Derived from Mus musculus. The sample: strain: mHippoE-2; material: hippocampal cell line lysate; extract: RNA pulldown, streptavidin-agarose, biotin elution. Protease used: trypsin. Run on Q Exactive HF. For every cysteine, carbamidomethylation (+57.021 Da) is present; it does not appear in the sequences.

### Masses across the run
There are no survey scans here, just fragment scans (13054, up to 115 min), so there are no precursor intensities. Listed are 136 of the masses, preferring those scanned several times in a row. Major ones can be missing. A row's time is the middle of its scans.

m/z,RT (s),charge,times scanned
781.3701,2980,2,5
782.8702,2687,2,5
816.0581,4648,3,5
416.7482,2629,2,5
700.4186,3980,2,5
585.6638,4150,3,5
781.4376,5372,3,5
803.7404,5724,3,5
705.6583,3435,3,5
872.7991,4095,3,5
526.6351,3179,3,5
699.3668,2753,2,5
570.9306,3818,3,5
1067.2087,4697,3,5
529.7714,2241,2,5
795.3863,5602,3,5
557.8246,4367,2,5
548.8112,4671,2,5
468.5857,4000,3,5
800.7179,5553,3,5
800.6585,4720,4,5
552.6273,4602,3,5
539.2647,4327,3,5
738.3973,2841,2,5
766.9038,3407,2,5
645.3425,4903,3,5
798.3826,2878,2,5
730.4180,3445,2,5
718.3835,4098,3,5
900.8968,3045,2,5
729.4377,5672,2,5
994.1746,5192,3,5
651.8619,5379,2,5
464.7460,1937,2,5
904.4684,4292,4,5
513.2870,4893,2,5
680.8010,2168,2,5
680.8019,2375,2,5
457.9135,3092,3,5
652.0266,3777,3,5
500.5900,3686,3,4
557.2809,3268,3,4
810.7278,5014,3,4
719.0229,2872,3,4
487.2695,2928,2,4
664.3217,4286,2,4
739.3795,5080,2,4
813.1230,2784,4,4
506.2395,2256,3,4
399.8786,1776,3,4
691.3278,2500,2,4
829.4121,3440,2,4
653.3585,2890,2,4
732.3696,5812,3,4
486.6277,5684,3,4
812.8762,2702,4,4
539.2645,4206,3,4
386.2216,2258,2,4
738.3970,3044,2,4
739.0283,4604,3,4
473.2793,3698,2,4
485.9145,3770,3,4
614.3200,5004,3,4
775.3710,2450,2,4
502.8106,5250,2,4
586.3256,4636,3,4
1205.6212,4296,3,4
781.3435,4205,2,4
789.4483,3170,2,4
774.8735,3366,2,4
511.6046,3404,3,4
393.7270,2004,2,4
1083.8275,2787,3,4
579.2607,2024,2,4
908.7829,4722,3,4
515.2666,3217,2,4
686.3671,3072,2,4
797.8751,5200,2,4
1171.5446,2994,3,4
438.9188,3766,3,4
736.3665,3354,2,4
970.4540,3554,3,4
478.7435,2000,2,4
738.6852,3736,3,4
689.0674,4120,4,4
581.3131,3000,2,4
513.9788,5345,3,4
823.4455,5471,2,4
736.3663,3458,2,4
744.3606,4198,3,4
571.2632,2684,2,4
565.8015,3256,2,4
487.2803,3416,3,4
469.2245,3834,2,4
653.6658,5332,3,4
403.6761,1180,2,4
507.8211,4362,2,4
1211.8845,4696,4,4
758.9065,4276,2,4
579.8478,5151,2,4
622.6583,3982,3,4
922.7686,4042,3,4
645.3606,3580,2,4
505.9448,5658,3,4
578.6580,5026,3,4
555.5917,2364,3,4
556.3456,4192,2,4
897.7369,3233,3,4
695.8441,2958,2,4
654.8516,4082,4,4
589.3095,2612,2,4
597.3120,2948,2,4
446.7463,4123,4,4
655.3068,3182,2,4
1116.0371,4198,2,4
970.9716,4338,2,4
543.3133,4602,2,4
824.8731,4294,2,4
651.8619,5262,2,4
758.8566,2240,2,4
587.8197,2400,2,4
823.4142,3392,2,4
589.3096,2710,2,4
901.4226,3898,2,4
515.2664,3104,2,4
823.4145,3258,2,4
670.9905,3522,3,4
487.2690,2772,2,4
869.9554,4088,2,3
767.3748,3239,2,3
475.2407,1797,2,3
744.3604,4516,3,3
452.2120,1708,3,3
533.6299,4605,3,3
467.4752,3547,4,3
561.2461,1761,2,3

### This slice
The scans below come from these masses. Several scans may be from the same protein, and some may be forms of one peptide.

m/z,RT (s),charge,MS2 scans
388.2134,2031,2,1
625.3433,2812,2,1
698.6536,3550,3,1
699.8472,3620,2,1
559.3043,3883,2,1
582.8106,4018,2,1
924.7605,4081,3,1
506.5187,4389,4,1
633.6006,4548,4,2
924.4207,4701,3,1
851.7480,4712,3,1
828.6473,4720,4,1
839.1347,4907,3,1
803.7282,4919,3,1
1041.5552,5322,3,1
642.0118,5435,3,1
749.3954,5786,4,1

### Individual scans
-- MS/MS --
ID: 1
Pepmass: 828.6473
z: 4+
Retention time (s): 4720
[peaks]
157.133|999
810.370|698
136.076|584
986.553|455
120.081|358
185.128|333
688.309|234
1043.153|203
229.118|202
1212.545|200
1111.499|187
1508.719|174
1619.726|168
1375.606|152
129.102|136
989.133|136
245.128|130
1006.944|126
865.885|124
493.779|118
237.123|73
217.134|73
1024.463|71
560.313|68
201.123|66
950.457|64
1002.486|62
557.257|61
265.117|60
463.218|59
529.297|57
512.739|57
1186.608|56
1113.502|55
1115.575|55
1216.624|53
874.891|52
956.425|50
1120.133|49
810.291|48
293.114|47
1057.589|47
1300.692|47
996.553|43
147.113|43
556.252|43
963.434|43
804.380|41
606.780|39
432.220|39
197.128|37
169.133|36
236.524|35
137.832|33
Marked peaks: 432.220: y3, 560.313: y4, 804.380: y6, 1024.463: y8, 512.739: y8²⁺, 1111.499: y9, 556.252: y9²⁺, 1212.545: y10, 606.780: y10²⁺, 1375.606: y11, 688.309: y11²⁺, 1619.726: y13, 810.370: y13²⁺, 874.891: y14²⁺, 956.425: y15²⁺, 1006.944: y16²⁺, 950.457: y23³⁺, 1043.153: y25³⁺, 185.128: b2, 463.218: b4, 1186.608: b10, 865.885: y14-H2O²⁺, 157.133: a2, 201.123: internal DI-CO, 217.134: internal PF-CO, 229.118: internal DI, 237.123: internal TY-CO, 245.128: internal PF, 265.117: internal TY, 293.114: internal YE, 120.081: immonium F, 136.076: immonium Y
Leading candidate: AIYDIERPDLITYEPFYTSGYEDKQER, almost certain, 99%
From: Actin-binding LIM protein 1 (Ablim1, Q8K4G5)

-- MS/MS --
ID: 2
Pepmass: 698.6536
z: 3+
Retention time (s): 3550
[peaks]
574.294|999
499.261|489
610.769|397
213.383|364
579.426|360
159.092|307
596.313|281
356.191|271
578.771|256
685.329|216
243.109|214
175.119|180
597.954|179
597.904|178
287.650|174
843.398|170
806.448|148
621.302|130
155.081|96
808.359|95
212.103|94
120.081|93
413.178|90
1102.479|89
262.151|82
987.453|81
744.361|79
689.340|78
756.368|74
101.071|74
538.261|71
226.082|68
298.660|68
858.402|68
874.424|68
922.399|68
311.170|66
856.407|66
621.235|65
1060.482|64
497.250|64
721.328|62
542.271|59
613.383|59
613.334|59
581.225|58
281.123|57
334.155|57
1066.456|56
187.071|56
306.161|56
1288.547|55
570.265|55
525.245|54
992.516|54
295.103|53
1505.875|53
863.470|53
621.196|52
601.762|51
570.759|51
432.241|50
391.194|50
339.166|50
Marked peaks: 175.119: y1, 262.151: y2, 574.294: y5, 287.650: y5²⁺, 721.328: y6, 808.359: y7, 922.399: y8, 1066.456: y10, 610.769: y12²⁺, 243.109: b2, 356.191: b3, 542.271: b4, 689.340: b5, 874.424: b7, 744.361: y7-CH4SO, 858.402: y8-CH4SO, 578.771: y12-CH4SO²⁺, 601.762: y12-H2O²⁺, 226.082: b2-NH3, 339.166: b3-NH3, 525.245: b4-NH3, 856.407: b7-H2O, 101.071: a1, 155.081: internal PG, 212.103: internal NP, 306.161: internal WF-CO, 334.155: internal WF, 413.178: internal PGGSN, 120.081: immonium F, 159.092: immonium W
Leading candidate: QNLWFANPGGSNSM[Oxidation]PSQSR, almost certain, 99%
From: Protein Smaug homolog 2 (Samd4b, Q80XS6)
Probable second peptide in the scan: RVQDPPLGEDGSSAFFSER/3 at m/z 698.67, with 391.194: y3, 499.261: b4, 538.261: y4, 596.313: b5, 685.329: y5, 756.368: y6, 806.448: b7, 843.398: y7, 863.470: b8, 987.453: y9, 992.516: b9, 1102.479: y10, 1288.547: y12

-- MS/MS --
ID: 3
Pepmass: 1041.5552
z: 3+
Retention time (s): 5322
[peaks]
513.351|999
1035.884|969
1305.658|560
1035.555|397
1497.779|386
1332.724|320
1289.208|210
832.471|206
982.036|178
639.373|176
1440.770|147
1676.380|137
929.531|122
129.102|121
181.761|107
Marked peaks: 513.351: y4, 639.373: y11²⁺, 832.471: y14²⁺, 982.036: y17²⁺, 1289.208: y23²⁺, 1332.724: y24²⁺, 1497.779: y28²⁺, 1305.658: b25²⁺, 1035.555: parent-H2O³⁺, 1035.884: parent-NH3³⁺
Leading candidate: KDGSASGTTLLEALDCILPPTRPTDKPLR, highly likely, 90%
From: Elongation factor 1-alpha 1 (Eef1a1, P10126)

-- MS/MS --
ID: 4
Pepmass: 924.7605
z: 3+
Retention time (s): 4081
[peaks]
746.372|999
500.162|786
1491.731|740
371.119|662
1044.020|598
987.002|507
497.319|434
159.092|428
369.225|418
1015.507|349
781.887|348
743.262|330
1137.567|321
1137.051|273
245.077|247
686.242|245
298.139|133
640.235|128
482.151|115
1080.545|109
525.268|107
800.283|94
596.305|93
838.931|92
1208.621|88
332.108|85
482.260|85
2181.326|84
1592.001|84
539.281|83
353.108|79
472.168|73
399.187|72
Marked peaks: 369.225: y3, 497.319: y4, 1080.545: y9, 1137.567: y10, 1208.621: y11, 1491.731: y14, 746.372: y14²⁺, 781.887: y15²⁺, 987.002: y19²⁺, 1015.507: y20²⁺, 1044.020: y21²⁺, 1137.051: y22²⁺, 371.119: b4, 500.162: b5, 686.242: b6, 743.262: b7, 800.283: b8, 596.305: y11-NH3²⁺, 353.108: b4-H2O, 482.151: b5-H2O, 472.168: a5, 245.077: internal DE, 298.139: internal PAE, 332.108: internal SDE, 482.260: internal PAELA, 159.092: immonium W
Leading candidate: [Gln->pyro-Glu]-QGSDEWGGPAELAPGEAGPGWQDKPPR, highly likely, 90%
From: Protein Smaug homolog 2 (Samd4b, Q80XS6)

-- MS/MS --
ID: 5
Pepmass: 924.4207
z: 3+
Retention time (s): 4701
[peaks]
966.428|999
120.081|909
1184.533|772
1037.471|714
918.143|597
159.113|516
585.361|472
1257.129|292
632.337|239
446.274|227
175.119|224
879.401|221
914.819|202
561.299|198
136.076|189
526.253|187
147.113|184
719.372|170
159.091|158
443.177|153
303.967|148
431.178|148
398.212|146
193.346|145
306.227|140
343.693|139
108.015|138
Marked peaks: 175.119: y1, 446.274: y4, 561.299: y5, 632.337: y6, 719.372: y7, 879.401: y8, 966.428: y9, 1037.471: y10, 1184.533: y11, 431.178: b4, 526.253: b5-H2O, 159.113: a2, 443.177: internal PTED, 120.081: immonium F, 159.091: immonium W
Leading candidate: SVEDLQWSPTEDTVFASCSADASIR, highly likely, 90%
From: Glutamate-rich WD repeat-containing protein 1 (Grwd1, Q810D6)

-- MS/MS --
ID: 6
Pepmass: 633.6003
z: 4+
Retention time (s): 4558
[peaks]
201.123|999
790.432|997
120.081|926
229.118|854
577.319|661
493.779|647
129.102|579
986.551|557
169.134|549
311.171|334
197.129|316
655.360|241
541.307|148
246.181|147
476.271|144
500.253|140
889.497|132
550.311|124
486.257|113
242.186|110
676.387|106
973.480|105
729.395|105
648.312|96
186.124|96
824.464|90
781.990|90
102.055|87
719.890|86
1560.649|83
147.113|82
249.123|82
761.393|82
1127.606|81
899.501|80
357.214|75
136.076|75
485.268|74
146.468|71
Marked peaks: 147.113: y1, 246.181: y2, 476.271: y4, 577.319: y5, 676.387: y6, 790.432: y7, 889.497: y8, 986.551: y9, 493.779: y9²⁺, 229.118: b2, 486.257: b5, 1127.606: b11, 129.102: y1-H2O, 357.214: y3-H2O, 485.268: y9-NH3²⁺, 655.360: b13-H2O²⁺, 729.395: b14-NH3²⁺, 201.123: a2, 169.134: internal PV-CO, 197.129: internal PV, 242.186: internal LK, 249.123: internal TF, 311.171: internal PVN, 500.253: internal PGM[Oxidation]VV, 102.055: immonium E, 120.081: immonium F
Leading candidate: VETGVLKPGM[Oxidation]VVTFAPVNVTTEVK, highly likely, 90%
From: Elongation factor 1-alpha 1 (Eef1a1, P10126)

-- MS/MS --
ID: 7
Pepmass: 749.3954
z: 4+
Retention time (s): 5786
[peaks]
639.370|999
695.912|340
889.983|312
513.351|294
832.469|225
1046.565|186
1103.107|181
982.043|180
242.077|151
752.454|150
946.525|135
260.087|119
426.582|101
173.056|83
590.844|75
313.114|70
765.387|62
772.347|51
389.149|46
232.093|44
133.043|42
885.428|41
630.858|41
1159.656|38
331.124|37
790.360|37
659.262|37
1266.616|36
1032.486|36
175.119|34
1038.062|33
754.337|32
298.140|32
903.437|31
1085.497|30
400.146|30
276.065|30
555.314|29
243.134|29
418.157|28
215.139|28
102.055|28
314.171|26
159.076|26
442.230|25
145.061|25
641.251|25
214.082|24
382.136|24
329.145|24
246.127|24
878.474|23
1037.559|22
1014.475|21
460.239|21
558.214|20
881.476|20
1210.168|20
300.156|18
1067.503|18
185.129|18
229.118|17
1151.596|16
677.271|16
Compared with scan 3, this peptide measures about 128.09 Da lighter. Recurring here: scan 3's y4, y11²⁺, y14²⁺ and y17²⁺.
Marked peaks: 175.119: y1, 513.351: y4, 590.844: y10²⁺, 639.370: y11²⁺, 426.582: y11³⁺, 695.912: y12²⁺, 752.454: y13²⁺, 832.469: y14²⁺, 555.314: y14³⁺, 889.983: y15²⁺, 946.525: y16²⁺, 982.043: y17²⁺, 1046.565: y18²⁺, 1103.107: y19²⁺, 1159.656: y20²⁺, 1210.168: y21²⁺, 173.056: b2, 260.087: b3, 331.124: b4, 418.157: b5, 677.271: b8, 790.360: b9, 903.437: b10, 1032.486: b11, 630.858: y11-NH3²⁺, 881.476: y15-NH3²⁺, 1037.559: y18-H2O²⁺, 242.077: b3-H2O, 313.114: b4-H2O, 400.146: b5-H2O, 558.214: b7-H2O, 659.262: b8-H2O, 772.347: b9-H2O, 885.428: b10-H2O, 1014.475: b11-H2O, 145.061: a2, 232.093: a3, 159.076: internal SA, 185.129: internal AL, 215.139: internal TL, 229.118: internal LD, 243.134: internal LE, 276.065: internal DC, 300.156: internal ALD, 314.171: internal LEA, 389.149: internal LDC, 442.230: internal PTDK, 102.055: immonium E, 133.043: immonium C(cam), 1038.062: y18-H2O²⁺ isotope
Leading candidate: DGSASGTTLLEALDCILPPTRPTDKPLR, almost certain, 99%
From: Elongation factor 1-alpha 1 (Eef1a1, P10126)

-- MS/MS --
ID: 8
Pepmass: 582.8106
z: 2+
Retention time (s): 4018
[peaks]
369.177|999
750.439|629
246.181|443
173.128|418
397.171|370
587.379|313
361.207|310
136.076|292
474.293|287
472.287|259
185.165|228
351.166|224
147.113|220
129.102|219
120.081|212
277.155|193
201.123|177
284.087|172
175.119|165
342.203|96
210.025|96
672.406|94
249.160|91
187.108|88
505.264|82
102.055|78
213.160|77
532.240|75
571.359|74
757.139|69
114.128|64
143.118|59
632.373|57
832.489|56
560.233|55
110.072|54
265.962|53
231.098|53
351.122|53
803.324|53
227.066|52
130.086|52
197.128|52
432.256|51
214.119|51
Marked peaks: -
Leading candidate: unassigned

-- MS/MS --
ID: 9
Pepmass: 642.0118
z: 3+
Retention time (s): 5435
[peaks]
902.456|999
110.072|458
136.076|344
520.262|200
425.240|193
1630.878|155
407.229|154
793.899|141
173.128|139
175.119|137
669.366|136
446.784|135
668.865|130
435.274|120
Marked peaks: 175.119: y1, 902.456: y8, 520.262: y9²⁺, 668.865: y12²⁺, 425.240: b4, 407.229: b4-H2O, 435.274: internal ALIH, 110.072: immonium H, 136.076: immonium Y, 669.366: y12²⁺ isotope
Leading candidate: [Gln->pyro-Glu]-QLLSYALIHPATTLEDR, highly likely, 90%
From: Protein Smaug homolog 2 (Samd4b, Q80XS6)

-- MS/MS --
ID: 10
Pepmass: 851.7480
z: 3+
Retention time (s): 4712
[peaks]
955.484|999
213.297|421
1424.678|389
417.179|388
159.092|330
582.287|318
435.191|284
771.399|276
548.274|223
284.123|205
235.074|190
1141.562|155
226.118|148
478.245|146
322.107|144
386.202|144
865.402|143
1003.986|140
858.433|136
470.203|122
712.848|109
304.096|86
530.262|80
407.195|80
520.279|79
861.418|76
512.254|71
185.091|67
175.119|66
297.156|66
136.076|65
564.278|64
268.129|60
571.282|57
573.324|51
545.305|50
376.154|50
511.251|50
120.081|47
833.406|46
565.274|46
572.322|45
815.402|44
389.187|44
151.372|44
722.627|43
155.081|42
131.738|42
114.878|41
Marked peaks: 175.119: y1, 545.305: y5, 771.399: y7, 386.202: y7²⁺, 858.433: y8, 955.484: y9, 478.245: y9²⁺, 1141.562: y10, 571.282: y10²⁺, 1424.678: y13, 712.848: y13²⁺, 235.074: b2, 322.107: b3, 435.191: b4, 548.274: b5, 833.406: b8, 304.096: b3-H2O, 417.179: b4-H2O, 530.262: b5-H2O, 815.402: b8-H2O, 407.195: a4, 520.279: a5, 155.081: internal PG, 185.091: internal SP, 226.118: internal PQ, 284.123: internal PGE, 297.156: internal PQA, 470.203: internal PGEW, 511.251: internal PTSPQ, 582.287: internal PTSPQA, 159.092: immonium W
Leading candidate: SM[Oxidation]SLIPTSPQAPGEWPSPEELGAR, almost certain, 99%
From: Protein Smaug homolog 2 (Samd4b, Q80XS6)

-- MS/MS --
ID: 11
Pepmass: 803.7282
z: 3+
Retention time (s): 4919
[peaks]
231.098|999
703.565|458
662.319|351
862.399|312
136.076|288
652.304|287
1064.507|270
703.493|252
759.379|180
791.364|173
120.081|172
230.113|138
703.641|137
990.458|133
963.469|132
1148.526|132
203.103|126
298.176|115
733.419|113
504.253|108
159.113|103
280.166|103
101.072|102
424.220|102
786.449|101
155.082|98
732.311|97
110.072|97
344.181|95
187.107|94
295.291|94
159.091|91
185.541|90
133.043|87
Marked peaks: 504.253: y4, 662.319: y6, 791.364: y7, 862.399: y8, 990.458: y9, 1148.526: y11, 231.098: b2, 344.181: b3, 203.103: a2, 230.113: internal TQ, 280.166: internal PLS-H2O, 298.176: internal PLS, 101.072: immonium Q, 133.043: immonium C(cam), 136.076: immonium Y
Leading candidate: TELPLSLYLCAGTQAESAQSNR, highly likely, 90%
From: Glutamate-rich WD repeat-containing protein 1 (Grwd1, Q810D6)

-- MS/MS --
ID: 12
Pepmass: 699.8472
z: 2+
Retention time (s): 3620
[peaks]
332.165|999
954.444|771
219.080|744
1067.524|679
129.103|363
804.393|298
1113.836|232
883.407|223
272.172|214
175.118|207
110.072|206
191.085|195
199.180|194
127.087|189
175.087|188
Marked peaks: 175.118: y1, 883.407: y7, 954.444: y8, 1067.524: y9, 219.080: b2, 332.165: b3, 804.393: b8, 191.085: a2
Leading candidate: M[Oxidation]ALLASNSCFIR, almost certain, 99%
From: Protein FRG1 (Frg1, P97376)

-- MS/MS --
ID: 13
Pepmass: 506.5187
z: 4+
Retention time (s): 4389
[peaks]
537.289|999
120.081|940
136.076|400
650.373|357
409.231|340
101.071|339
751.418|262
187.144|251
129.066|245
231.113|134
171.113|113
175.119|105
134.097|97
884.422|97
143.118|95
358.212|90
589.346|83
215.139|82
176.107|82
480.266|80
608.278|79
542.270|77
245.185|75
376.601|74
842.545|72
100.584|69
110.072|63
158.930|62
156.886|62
Marked peaks: 175.119: y1, 409.231: y3, 480.266: y4, 537.289: y5, 650.373: y6, 751.418: y7, 129.066: b2, 542.270: b5, 101.071: a2, 143.118: internal GL-CO, 171.113: internal GL, 187.144: internal TL-CO, 215.139: internal TL, 110.072: immonium H, 120.081: immonium F, 136.076: immonium Y
Leading candidate: GAYIHALDNGLFTLGAPHR, highly likely, 90%
From: Protein FRG1 (Frg1, P97376)

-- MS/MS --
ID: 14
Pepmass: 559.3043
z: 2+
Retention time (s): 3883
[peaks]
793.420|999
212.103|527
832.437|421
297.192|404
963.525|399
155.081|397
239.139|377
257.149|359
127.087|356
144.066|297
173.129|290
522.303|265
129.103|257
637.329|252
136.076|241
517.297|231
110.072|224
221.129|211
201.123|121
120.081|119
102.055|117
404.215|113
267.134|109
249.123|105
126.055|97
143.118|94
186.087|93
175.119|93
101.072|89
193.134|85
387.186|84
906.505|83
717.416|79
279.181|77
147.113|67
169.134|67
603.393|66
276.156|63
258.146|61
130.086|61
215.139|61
Marked peaks: 175.119: y1, 522.303: y4, 637.329: y5, 793.420: y7, 906.505: y8, 963.525: y9, 155.081: b2, 212.103: b3, 127.087: a2, 173.129: internal IS-CO, 201.123: internal IS, 120.081: immonium F
Leading candidate: GPGLGVDFISR, almost certain, 99%
From: Enkurin domain-containing protein 1 (Enkd1, Q7TSV9)

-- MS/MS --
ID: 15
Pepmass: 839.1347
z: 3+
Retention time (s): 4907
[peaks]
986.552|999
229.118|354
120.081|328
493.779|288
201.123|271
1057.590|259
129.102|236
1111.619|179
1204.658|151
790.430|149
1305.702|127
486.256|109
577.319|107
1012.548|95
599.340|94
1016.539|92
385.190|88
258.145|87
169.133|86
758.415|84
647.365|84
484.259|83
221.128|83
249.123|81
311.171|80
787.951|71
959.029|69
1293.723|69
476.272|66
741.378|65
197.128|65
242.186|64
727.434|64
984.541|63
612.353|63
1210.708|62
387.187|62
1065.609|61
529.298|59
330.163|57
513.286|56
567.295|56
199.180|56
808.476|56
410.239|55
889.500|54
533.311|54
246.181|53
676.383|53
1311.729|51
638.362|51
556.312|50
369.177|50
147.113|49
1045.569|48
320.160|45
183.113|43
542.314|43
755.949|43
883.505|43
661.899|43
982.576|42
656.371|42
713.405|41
Relative to scan 6, the neutral mass is about 15.99 Da lighter. The peaks in common include that scan's y2, y4, y5, y6, y7, y8, y9 and y9²⁺. Shifted by that mass: that scan's b11 to 1111.619.
Marked peaks: 147.113: y1, 246.181: y2, 476.272: y4, 577.319: y5, 676.383: y6, 790.430: y7, 889.500: y8, 986.552: y9, 493.779: y9²⁺, 1057.590: y10, 529.298: y10²⁺, 1204.658: y11, 1305.702: y12, 959.029: y18²⁺, 229.118: b2, 330.163: b3, 387.187: b4, 486.256: b5, 599.340: b6, 727.434: b7, 1012.548: b10, 1111.619: b11, 556.312: b11²⁺, 1311.729: b13, 656.371: b13²⁺, 129.102: y1-H2O, 369.177: b4-H2O, 1293.723: b13-H2O, 647.365: b13-H2O²⁺, 201.123: a2, 169.133: internal PV-CO, 197.128: internal PV, 221.128: internal TF-CO, 242.186: internal LK, 249.123: internal TF, 258.145: internal TGV, 311.171: internal PVN, 320.160: internal TFA, 385.190: internal PGMV, 410.239: internal PVNV, 484.259: internal PGMVV, 120.081: immonium F
Leading candidate: VETGVLKPGMVVTFAPVNVTTEVK, almost certain, 99%
From: Elongation factor 1-alpha 1 (Eef1a1, P10126)

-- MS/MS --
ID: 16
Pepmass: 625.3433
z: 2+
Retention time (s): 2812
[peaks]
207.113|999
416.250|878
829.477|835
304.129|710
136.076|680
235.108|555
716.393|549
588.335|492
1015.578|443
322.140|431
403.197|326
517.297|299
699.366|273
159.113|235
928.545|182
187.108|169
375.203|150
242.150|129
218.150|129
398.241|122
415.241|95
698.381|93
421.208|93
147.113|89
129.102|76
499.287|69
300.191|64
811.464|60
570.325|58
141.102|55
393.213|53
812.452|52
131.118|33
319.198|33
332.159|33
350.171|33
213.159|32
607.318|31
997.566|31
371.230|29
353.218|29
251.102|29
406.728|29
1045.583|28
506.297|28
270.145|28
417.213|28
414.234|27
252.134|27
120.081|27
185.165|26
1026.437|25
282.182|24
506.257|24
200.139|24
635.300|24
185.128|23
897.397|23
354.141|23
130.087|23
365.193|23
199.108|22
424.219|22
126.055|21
Marked peaks: 147.113: y1, 218.150: y2, 319.198: y3, 416.250: y4, 517.297: y5, 588.335: y6, 716.393: y7, 829.477: y8, 415.241: y8²⁺, 928.545: y9, 1015.578: y10, 235.108: b2, 322.140: b3, 421.208: b4, 129.102: y1-H2O, 130.087: y1-NH3, 200.139: y2-H2O, 398.241: y4-H2O, 499.287: y5-H2O, 570.325: y6-H2O, 698.381: y7-H2O, 699.366: y7-NH3, 811.464: y8-H2O, 812.452: y8-NH3, 406.728: y8-NH3²⁺, 997.566: y10-H2O, 304.129: b3-H2O, 403.197: b4-H2O, 207.113: a2, 393.213: a4, 159.113: internal SV-CO, 185.165: internal VL-CO, 187.108: internal SV, 199.108: internal TP, 213.159: internal VL, 242.150: internal LQ, 251.102: internal YS, 252.134: internal ATP-H2O, 270.145: internal ATP, 282.182: internal SVL-H2O, 300.191: internal SVL, 332.159: internal YSV-H2O, 350.171: internal YSV, 414.234: internal LQAT, 136.076: immonium Y
Leading candidate: AYSVLQATPTAK, almost certain, 99%
From: Protein Smaug homolog 2 (Samd4b, Q80XS6)

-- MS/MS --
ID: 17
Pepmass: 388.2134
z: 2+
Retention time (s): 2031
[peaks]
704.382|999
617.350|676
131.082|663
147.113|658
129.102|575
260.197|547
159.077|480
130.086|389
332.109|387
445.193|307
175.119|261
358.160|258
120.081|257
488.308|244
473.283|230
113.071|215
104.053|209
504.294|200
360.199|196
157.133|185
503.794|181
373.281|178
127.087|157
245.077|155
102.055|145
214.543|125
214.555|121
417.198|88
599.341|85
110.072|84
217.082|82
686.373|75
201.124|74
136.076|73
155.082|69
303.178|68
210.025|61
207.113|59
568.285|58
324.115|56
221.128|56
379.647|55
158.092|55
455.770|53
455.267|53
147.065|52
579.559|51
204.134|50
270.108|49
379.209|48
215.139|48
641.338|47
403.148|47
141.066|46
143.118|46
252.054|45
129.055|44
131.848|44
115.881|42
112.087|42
Marked peaks: 147.113: y1, 260.197: y2, 373.281: y3, 488.308: y4, 617.350: y5, 704.382: y6, 159.077: b2, 403.148: b4, 129.102: y1-H2O, 130.086: y1-NH3, 599.341: y5-H2O, 686.373: y6-H2O, 141.066: b2-H2O, 270.108: b3-H2O, 131.082: a2, 379.209: parent-H2O²⁺, 217.082: internal SE, 245.077: internal ED, 332.109: internal SED, 358.160: internal EDI, 445.193: internal SEDI, 102.055: immonium E
Leading candidate: ASEDIIK, more likely than not, 70% / ASEDLLK, less likely, 25%
The sequence fits with Ile and with Leu.
From: Actin-binding LIM protein 1 (Ablim1, Q8K4G5) (or a close relative)

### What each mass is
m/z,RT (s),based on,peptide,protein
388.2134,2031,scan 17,ASEDIIK (I or L uncertain),Ablim1 (or a close relative)
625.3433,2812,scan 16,AYSVLQATPTAK,Samd4b
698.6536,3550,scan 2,QNLWFANPGGSNSM[Oxidation]PSQSR,Samd4b
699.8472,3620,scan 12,M[Oxidation]ALLASNSCFIR,Frg1
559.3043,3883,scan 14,GPGLGVDFISR,Enkd1
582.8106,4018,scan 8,unknown,-
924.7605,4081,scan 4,[Gln->pyro-Glu]-QGSDEWGGPAELAPGEAGPGWQDKPPR,Samd4b
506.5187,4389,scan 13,GAYIHALDNGLFTLGAPHR,Frg1
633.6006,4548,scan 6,VETGVLKPGM[Oxidation]VVTFAPVNVTTEVK,Eef1a1
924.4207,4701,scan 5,SVEDLQWSPTEDTVFASCSADASIR,Grwd1
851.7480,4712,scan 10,SM[Oxidation]SLIPTSPQAPGEWPSPEELGAR,Samd4b
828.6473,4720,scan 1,AIYDIERPDLITYEPFYTSGYEDKQER,Ablim1
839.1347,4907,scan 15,VETGVLKPGMVVTFAPVNVTTEVK,Eef1a1
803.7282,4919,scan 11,TELPLSLYLCAGTQAESAQSNR,Grwd1
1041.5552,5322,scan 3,KDGSASGTTLLEALDCILPPTRPTDKPLR,Eef1a1
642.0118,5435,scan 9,[Gln->pyro-Glu]-QLLSYALIHPATTLEDR,Samd4b
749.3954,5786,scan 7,DGSASGTTLLEALDCILPPTRPTDKPLR,Eef1a1

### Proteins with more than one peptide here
- Scans 1 and 17: 2 peptides of Actin-binding LIM protein 1 (Ablim1, Q8K4G5). These scans cover residues 438-464 and 624-630 of its 861 residues. 1 of the peptides could also come from a close relative.
- Scans 2, 4, 9, 10 and 16: 5 peptides of Protein Smaug homolog 2 (Samd4b, Q80XS6). These scans cover residues 124-140, 170-196, 236-259, 393-404 and 609-627 of its 687 residues.
- Scans 3, 6, 7 and 15: 3 peptides of Elongation factor 1-alpha 1 (Eef1a1, P10126). These scans cover residues 219-247 and 267-290 of its 462 residues.
- Scans 5 and 11: 2 peptides of Glutamate-rich WD repeat-containing protein 1 (Grwd1, Q810D6). These scans cover residues 81-102 and 263-287 of its 446 residues.
- Scans 12 and 13: 2 peptides of Protein FRG1 (Frg1, P97376). These scans cover residues 67-85 and 147-158 of its 258 residues.